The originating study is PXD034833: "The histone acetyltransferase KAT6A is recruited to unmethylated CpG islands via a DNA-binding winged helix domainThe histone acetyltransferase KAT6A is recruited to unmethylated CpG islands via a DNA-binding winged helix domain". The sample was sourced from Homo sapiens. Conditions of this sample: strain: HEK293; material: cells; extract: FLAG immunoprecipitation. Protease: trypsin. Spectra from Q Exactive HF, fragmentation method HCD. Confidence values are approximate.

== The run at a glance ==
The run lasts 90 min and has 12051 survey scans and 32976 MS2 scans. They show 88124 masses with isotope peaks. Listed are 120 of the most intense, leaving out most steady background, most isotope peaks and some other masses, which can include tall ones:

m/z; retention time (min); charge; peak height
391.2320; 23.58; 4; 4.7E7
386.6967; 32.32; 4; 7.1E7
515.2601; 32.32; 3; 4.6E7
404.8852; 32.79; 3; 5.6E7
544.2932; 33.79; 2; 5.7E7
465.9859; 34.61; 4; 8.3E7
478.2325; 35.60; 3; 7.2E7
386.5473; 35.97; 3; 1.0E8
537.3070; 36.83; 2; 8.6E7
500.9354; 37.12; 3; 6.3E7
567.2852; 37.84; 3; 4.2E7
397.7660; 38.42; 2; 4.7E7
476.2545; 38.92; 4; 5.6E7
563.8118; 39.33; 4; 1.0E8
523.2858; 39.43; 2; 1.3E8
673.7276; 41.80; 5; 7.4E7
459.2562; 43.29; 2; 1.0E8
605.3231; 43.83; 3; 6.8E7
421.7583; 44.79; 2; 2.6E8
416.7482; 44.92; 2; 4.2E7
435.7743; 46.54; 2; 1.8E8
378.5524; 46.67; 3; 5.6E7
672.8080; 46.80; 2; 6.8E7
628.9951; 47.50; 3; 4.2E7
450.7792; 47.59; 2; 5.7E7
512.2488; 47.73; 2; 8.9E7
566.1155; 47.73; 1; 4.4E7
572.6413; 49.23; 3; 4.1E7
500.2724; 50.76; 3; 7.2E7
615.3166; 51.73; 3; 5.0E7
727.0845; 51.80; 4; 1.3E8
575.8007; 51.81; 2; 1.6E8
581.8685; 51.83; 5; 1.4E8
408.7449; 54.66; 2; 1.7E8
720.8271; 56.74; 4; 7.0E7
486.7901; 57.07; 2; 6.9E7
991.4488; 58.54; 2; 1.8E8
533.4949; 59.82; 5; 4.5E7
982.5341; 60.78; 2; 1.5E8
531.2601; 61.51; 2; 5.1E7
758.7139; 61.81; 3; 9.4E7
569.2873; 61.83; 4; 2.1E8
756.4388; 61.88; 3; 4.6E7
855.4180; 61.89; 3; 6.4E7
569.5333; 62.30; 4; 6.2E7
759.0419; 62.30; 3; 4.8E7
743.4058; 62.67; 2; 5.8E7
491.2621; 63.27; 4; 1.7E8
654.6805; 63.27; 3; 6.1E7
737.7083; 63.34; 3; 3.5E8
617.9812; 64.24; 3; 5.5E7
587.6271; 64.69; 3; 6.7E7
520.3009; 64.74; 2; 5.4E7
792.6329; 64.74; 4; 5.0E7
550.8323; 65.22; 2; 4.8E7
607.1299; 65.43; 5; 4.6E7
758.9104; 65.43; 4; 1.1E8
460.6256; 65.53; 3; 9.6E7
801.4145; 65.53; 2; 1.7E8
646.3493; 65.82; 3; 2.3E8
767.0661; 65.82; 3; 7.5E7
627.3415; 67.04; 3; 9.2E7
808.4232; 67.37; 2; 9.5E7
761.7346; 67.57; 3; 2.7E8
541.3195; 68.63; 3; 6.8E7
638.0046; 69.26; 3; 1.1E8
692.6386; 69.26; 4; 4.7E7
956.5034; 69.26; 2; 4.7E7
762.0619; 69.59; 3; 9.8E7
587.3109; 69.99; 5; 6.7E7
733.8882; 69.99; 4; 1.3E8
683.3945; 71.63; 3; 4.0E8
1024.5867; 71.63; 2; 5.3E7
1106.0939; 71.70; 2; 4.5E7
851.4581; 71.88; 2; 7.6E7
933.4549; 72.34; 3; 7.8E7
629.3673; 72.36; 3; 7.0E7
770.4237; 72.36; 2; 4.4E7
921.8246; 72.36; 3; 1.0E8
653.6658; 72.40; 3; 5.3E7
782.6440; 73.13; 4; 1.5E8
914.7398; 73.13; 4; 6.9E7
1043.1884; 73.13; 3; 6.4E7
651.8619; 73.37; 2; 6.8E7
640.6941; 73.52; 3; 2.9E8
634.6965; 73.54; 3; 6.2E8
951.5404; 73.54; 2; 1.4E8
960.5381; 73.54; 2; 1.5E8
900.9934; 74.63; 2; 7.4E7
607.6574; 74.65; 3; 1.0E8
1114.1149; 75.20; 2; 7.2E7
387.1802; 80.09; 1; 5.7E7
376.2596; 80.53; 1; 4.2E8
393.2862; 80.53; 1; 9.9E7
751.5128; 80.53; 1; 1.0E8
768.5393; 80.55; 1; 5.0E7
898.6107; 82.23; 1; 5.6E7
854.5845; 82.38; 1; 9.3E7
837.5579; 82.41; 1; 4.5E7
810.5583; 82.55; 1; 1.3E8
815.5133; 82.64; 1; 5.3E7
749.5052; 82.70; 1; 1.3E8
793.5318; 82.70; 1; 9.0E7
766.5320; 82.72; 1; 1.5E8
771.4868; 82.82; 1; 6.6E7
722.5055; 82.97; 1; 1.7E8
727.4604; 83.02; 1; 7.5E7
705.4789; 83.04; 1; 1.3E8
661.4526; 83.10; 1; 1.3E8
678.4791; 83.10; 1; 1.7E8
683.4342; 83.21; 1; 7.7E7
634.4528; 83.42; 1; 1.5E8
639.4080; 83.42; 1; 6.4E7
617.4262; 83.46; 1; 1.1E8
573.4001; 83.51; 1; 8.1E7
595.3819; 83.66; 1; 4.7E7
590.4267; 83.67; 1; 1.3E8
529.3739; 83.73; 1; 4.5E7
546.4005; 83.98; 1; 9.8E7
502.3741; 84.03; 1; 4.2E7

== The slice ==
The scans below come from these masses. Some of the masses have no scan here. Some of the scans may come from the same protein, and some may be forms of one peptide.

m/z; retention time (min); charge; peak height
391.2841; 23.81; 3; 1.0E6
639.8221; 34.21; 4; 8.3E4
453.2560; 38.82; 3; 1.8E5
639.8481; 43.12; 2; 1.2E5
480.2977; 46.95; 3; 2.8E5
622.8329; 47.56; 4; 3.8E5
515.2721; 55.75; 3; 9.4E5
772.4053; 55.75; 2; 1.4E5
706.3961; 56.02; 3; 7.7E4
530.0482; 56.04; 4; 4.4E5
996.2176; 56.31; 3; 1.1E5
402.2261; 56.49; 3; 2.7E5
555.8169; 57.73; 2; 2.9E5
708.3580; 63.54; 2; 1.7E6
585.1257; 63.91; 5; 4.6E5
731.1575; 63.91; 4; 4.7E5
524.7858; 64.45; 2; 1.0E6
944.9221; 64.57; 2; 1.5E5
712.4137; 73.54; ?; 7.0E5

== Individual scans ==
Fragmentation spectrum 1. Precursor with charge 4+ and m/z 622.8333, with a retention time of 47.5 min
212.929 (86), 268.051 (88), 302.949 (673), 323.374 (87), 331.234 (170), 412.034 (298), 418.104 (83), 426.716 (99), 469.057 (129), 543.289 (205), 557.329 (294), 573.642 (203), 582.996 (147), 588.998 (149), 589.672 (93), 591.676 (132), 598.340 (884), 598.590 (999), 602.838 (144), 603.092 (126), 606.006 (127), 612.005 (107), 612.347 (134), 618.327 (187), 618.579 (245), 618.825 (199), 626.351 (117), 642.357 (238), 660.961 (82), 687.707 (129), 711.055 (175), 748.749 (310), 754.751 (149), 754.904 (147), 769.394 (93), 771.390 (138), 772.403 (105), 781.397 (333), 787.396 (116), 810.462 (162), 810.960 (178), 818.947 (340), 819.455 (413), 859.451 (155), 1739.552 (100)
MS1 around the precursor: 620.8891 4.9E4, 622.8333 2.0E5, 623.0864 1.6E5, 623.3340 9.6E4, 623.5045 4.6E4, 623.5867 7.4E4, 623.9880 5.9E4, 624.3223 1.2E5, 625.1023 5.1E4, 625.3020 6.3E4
Top candidate: unknown

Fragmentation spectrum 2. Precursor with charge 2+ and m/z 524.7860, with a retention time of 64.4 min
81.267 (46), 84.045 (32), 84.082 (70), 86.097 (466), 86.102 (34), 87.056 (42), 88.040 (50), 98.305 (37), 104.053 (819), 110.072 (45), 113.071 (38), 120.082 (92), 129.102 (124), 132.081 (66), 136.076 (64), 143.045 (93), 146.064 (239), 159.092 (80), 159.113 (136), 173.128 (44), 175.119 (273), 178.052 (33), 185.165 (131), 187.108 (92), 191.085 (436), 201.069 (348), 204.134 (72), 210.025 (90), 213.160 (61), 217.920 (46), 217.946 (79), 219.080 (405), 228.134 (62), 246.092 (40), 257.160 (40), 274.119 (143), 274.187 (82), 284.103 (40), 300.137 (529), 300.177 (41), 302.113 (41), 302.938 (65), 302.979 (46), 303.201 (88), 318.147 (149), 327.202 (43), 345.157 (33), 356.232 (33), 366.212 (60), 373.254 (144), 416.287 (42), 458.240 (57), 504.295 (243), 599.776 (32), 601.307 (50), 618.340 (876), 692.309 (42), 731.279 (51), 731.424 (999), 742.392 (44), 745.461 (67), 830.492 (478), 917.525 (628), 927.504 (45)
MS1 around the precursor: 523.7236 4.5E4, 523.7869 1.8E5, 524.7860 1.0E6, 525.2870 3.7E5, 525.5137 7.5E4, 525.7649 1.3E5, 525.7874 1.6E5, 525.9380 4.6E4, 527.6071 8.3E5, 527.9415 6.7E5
Top candidate: MSVLNMVVR
How sure: 99%
Could also be: none
Identified fragments:
175.119,y1
274.187,y2
373.254,y3
504.295,y4
618.340,y5
731.424,y6
366.212,y6 2+
830.492,y7
917.525,y8
219.080,b2
318.147,b3
257.160,y2-NH3
356.232,y3-NH3
601.307,y5-NH3
201.069,b2-H2O
300.137,b3-H2O
191.085,a2
159.113,int(SV-CO)
185.165,int(VL-CO)
187.108,int(SV)
213.160,int(VL)
228.134,int(LN)
246.092,int(NM)
327.202,int(VLN)
345.157,int(NMV)
458.240,int(VLNM)
86.097,L/I immonium
87.056,N immonium
104.053,M immonium

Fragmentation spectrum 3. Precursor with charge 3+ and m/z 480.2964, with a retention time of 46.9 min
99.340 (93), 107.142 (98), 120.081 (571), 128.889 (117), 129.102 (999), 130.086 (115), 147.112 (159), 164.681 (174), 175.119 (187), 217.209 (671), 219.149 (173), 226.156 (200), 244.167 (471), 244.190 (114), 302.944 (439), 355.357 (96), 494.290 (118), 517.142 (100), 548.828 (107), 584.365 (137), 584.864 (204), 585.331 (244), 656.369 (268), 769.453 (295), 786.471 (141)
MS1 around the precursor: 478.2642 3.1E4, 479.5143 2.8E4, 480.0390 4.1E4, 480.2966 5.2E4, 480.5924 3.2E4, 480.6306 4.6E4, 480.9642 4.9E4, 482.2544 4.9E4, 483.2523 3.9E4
Top candidate: RLISDALKAGAVPK
How sure: 90%
Could also be: none
Identified fragments:
147.112,y1
244.167,y2
585.331,b5
656.369,b6
769.453,b7
548.828,b11 2+
129.102,y1-H2O
130.086,y1-NH3
226.156,y2-H2O

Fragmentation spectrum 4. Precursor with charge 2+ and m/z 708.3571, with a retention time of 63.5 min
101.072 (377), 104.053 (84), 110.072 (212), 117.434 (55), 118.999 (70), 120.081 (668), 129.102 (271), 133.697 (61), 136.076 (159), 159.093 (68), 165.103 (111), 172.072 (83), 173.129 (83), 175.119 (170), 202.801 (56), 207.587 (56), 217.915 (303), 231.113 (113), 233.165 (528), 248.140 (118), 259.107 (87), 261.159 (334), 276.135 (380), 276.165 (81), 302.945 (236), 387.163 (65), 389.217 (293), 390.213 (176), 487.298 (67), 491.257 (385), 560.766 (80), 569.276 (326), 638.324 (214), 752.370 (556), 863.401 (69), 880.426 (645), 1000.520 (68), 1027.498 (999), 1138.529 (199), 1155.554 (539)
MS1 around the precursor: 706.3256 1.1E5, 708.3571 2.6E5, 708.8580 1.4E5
Top candidate: IFQFQNFTNTR
How sure: 99%
Could also be: none
Identified fragments:
175.119,y1
276.165,y2
390.213,y3
491.257,y4
638.324,y5
752.370,y6
880.426,y7
1027.498,y8
1155.554,y9
261.159,b2
389.217,b3
863.401,y7-NH3
1138.529,y9-NH3
569.276,y9-H2O 2+
233.165,a2
248.140,int(FQ-CO)
276.135,int(FQ)
101.072,Q immonium
120.081,F immonium

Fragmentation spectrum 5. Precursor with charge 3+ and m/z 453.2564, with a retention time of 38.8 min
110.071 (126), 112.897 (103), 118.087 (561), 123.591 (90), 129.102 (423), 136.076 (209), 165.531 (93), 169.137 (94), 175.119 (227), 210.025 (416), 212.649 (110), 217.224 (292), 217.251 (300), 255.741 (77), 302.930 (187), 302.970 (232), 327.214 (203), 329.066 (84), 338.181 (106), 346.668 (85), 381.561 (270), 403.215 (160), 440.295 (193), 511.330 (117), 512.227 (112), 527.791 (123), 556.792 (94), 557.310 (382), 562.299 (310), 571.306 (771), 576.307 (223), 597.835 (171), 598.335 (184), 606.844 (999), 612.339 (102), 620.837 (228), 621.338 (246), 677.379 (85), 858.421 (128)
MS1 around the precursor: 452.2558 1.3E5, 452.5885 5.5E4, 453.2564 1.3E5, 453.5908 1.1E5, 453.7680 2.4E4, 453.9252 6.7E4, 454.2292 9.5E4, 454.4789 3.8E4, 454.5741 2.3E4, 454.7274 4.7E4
Top candidate: RAVLASGNRESVV
How sure: 99%
Could also be: none
Identified fragments:
118.087,y1
327.214,b3
440.295,b4
511.330,b5
527.791,b10 2+
571.306,b11 2+
620.837,b12 2+
562.299,b11-H2O 2+
612.339,b12-NH3 2+
621.338,b12 2+ M+1

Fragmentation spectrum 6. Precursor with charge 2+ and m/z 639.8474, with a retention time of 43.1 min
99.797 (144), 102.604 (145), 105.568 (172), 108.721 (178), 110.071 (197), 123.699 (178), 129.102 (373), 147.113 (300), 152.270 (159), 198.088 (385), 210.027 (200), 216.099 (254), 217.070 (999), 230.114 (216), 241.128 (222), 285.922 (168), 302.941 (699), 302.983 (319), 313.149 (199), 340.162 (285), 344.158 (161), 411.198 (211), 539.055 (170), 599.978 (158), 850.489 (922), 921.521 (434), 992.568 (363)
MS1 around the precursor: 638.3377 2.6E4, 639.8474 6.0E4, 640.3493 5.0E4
Top candidate: no confident match

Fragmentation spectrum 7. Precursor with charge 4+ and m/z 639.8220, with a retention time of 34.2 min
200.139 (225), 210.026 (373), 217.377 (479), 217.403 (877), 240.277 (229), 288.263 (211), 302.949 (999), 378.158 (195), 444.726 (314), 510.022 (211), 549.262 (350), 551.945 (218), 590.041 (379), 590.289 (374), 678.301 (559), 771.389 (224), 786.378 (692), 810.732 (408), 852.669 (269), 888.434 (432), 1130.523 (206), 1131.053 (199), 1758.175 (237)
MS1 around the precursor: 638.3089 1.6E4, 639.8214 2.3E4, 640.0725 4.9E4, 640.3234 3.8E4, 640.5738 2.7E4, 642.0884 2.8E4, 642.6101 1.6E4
Top candidate: KAPSEASAQEQREKQPLEESASR
How sure: 60%
Could also be: none
Identified fragments:
549.262,y5
678.301,y6
888.434,y8
444.726,y8 2+
1130.523,y20 2+
786.378,y21 3+
200.139,b2

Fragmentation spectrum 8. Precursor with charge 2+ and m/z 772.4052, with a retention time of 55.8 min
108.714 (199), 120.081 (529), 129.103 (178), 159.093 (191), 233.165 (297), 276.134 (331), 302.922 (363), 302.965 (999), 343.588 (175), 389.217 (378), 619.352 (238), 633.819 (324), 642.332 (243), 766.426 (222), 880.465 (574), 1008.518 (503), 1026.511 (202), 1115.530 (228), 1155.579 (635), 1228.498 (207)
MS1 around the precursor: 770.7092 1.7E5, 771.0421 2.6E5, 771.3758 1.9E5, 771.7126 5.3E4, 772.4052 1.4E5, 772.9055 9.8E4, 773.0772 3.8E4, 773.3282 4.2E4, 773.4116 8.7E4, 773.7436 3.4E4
Against scan 4, this peptide measures about 128.10 Da heavier. Shared peaks include that scan's b3. Moved by the same mass: that scan's y4 to 619.352 (y5 here), y5 to 766.426 (y6 here), y6 to 880.465 (y7 here), y7 to 1008.518 (y8 here), y8 to 1155.579 (y9 here).
Top candidate: IFQFQNFTNTRK
How sure: 99%
Could also be: none
Identified fragments:
619.352,y5
766.426,y6
880.465,y7
1008.518,y8
1155.579,y9
642.332,y10 2+
389.217,b3
1026.511,b8
129.103,y1-H2O
633.819,y10-NH3 2+
233.165,a2
276.134,int(FQ)
120.081,F immonium

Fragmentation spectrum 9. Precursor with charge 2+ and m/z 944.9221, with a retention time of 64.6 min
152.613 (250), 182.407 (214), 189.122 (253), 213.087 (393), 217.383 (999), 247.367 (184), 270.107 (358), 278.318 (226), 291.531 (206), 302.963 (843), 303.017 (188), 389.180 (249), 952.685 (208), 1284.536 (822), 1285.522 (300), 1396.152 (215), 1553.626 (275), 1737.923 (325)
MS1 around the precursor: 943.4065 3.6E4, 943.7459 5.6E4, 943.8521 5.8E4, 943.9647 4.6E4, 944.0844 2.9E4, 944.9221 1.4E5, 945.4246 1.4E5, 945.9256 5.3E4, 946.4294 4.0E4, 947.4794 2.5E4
Top candidate: VLQQGHFEDDDPDGFLG
How sure: 60%
Could also be: none
Identified fragments:
189.122,y2
1284.536,b11
1553.626,b14
270.107,int(PDG)

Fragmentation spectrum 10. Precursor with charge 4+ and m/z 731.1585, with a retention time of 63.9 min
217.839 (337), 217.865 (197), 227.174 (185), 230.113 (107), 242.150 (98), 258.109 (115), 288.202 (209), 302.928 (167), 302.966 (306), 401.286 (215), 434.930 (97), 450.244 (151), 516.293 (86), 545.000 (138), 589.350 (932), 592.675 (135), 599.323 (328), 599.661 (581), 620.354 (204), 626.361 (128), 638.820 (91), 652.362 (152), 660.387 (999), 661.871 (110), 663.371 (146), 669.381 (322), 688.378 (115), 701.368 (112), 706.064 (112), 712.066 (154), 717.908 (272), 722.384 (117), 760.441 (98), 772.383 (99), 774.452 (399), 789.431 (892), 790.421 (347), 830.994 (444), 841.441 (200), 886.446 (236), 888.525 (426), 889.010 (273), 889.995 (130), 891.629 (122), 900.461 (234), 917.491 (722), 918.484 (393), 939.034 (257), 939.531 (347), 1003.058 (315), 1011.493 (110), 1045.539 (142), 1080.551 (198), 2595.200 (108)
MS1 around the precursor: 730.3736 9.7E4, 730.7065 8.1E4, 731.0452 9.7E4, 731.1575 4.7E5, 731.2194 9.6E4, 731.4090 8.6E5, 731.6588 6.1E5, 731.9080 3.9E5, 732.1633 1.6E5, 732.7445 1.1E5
Top candidate: AVEKRFPHDKLLLLDTQQEAGMLLR
How sure: 99%
Could also be: none
Identified fragments:
288.202,y2
401.286,y3
589.350,y5
660.387,y6
789.431,y7
917.491,y8
1045.539,y9
1080.551,b9
717.908,b12 2+
774.452,b13 2+
830.994,b14 2+
888.525,b15 2+
592.675,b15 3+
939.034,b16 2+
626.361,b16 3+
1003.058,b17 2+
900.461,y8-NH3
450.244,y8-H2O 2+
652.362,b11-H2O 2+
227.174,int(LL)
230.113,int(TQ)
258.109,int(QE)
939.531,b16 2+ M+1

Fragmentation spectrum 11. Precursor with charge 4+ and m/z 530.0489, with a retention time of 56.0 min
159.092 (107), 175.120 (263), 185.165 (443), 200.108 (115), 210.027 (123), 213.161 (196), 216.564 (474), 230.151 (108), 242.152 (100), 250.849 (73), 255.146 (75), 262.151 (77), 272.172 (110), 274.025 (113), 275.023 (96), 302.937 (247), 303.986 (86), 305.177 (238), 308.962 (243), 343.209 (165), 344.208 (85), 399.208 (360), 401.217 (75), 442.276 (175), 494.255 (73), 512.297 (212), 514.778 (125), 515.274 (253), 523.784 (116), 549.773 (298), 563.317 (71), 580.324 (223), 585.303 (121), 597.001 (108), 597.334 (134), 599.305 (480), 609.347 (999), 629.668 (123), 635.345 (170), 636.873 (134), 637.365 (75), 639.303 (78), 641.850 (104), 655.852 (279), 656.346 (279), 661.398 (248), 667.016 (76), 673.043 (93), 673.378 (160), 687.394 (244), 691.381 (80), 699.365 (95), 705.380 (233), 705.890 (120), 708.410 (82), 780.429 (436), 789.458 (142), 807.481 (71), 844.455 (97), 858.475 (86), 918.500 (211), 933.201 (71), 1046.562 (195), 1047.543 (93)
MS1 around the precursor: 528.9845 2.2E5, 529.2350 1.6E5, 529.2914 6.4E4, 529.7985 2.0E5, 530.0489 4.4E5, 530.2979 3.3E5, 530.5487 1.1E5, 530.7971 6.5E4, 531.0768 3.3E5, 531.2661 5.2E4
Top candidate: [Gln->pyro-Glu]-QLGGKDGPPHQVLVVPLHSR
How sure: 90%
Could also be: none
Identified fragments:
175.120,y1
262.151,y2
399.208,y3
200.108,y3 2+
512.297,y4
609.347,y5
305.177,y5 2+
708.410,y6
807.481,y7
918.500,y17 2+
639.303,b7
549.773,b11 2+
599.305,b12 2+
655.852,b13 2+
705.380,b14 2+
691.381,y6-NH3
789.458,y7-H2O

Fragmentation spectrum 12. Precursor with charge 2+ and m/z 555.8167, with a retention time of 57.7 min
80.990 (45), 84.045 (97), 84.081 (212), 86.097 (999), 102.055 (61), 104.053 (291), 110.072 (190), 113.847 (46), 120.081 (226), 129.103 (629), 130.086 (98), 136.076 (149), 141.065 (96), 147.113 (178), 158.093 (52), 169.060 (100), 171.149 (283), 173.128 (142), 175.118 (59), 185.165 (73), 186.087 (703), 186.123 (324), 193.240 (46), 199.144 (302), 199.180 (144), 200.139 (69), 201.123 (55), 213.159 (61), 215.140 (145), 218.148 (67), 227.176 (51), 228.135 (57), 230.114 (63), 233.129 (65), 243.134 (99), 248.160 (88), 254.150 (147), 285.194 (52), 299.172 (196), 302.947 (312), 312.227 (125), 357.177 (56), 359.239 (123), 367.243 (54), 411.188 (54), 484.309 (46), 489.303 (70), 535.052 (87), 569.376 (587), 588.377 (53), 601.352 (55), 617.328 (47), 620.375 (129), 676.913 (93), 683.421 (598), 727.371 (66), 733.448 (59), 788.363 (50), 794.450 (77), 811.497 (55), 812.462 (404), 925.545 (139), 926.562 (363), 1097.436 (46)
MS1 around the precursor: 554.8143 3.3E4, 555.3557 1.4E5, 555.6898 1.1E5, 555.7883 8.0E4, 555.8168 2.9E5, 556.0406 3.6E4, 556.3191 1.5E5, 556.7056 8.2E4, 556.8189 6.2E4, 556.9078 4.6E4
Top candidate: ANLENPIRLA
How sure: 99%
Could also be: none
Identified fragments:
359.239,y3
569.376,y5
285.194,y5 2+
683.421,y6
812.462,y7
925.545,y8
186.087,b2
299.172,b3
794.450,y7-H2O
169.060,b2-NH3
411.188,b4-NH3
158.093,a2
357.177,int(NLE)
367.243,int(PIR)
84.045,E-H2O immonium
86.097,L/I immonium
102.055,E immonium

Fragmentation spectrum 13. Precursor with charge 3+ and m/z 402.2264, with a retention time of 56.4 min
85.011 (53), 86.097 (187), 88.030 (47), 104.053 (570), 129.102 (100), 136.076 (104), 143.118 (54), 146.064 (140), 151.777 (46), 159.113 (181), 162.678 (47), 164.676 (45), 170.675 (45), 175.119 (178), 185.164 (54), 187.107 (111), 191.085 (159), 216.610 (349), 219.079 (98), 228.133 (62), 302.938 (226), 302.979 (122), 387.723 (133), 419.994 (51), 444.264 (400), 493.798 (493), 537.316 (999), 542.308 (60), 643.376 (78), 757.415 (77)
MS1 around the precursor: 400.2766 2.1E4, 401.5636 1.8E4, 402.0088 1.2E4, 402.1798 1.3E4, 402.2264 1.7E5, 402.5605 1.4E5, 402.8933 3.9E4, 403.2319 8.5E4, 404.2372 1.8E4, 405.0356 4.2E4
Relative to scan 2, this peptide measures about 156.10 Da heavier. The peaks in common include that scan's b2 and y1. Shifted by that mass, divided by the ion's charge: scan 2's y6 2+ to 444.264 (y7 2+ here).
Top candidate: MSVLNMVVRR
How sure: 99%
Could also be: none
Identified fragments:
175.119,y1
387.723,y6 2+
444.264,y7 2+
493.798,y8 2+
537.316,y9 2+
219.079,b2
757.415,y6-NH3
191.085,a2
159.113,int(SV-CO)
187.107,int(SV)
228.133,int(LN)
86.097,L/I immonium
104.053,M immonium

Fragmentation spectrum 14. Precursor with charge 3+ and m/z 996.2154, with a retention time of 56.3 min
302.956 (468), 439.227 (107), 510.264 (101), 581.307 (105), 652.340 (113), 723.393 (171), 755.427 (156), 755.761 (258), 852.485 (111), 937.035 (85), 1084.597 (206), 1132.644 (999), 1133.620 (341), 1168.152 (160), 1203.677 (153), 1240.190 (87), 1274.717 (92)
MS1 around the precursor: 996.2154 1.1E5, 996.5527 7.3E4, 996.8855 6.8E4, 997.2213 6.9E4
Top candidate: GAPAAAAAAAPPPTPAPPPPPAPVAAAAPARAPR
How sure: 60%
Could also be: none
Identified fragments:
755.427,y16 2+
852.485,y18 2+
1132.644,y24 2+
1168.152,y25 2+
1203.677,y26 2+
1274.717,y28 2+
439.227,b6
510.264,b7
581.307,b8
652.340,b9
723.393,b10

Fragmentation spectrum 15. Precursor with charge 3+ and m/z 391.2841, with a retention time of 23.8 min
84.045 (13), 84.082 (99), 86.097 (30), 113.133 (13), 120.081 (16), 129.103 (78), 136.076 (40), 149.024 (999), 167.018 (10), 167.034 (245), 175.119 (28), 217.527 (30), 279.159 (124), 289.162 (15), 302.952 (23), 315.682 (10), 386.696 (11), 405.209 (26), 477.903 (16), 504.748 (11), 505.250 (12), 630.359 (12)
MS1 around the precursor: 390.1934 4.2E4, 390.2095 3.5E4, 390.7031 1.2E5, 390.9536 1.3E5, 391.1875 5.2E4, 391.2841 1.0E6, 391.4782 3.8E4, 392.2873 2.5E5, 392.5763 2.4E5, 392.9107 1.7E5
Top candidate: unidentified

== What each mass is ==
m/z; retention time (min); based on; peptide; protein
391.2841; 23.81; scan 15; not assigned; -
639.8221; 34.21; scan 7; KAPSEASAQEQREKQPLEESASR (uncertain); MRM3, if the peptide is right
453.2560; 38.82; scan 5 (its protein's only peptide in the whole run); RAVLASGNRESVV; RLIM (rests on one peptide)
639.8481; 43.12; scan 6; not assigned; -
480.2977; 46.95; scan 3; RLISDALKAGAVPK; MRM3
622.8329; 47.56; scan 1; not assigned; -
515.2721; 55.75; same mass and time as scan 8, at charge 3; IFQFQNFTNTRK; TSR1
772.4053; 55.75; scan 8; IFQFQNFTNTRK; TSR1
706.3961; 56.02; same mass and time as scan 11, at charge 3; [Gln->pyro-Glu]-QLGGKDGPPHQVLVVPLHSR; TSR1
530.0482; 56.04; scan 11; [Gln->pyro-Glu]-QLGGKDGPPHQVLVVPLHSR; TSR1
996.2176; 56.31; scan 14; GAPAAAAAAAPPPTPAPPPPPAPVAAAAPARAPR (uncertain); SAMD1, if the peptide is right
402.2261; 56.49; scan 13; MSVLNMVVRR; TSR1
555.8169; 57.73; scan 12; ANLENPIRLA; PDHX
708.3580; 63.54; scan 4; IFQFQNFTNTR; TSR1
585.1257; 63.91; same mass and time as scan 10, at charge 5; AVEKRFPHDKLLLLDTQQEAGMLLR; TSR1
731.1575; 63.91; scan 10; AVEKRFPHDKLLLLDTQQEAGMLLR; TSR1
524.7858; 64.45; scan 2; MSVLNMVVR; TSR1
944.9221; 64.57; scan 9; VLQQGHFEDDDPDGFLG (uncertain); SAMD1, if the peptide is right
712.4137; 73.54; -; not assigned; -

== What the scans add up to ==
- Scans 2, 4, 8, 10, 11 and 13: 6 peptides of Pre-rRNA-processing protein TSR1 homolog (TSR1, Q2NL82). These scans cover residues 74-93, 210-234, 527-538 and 591-600 of its 804 residues.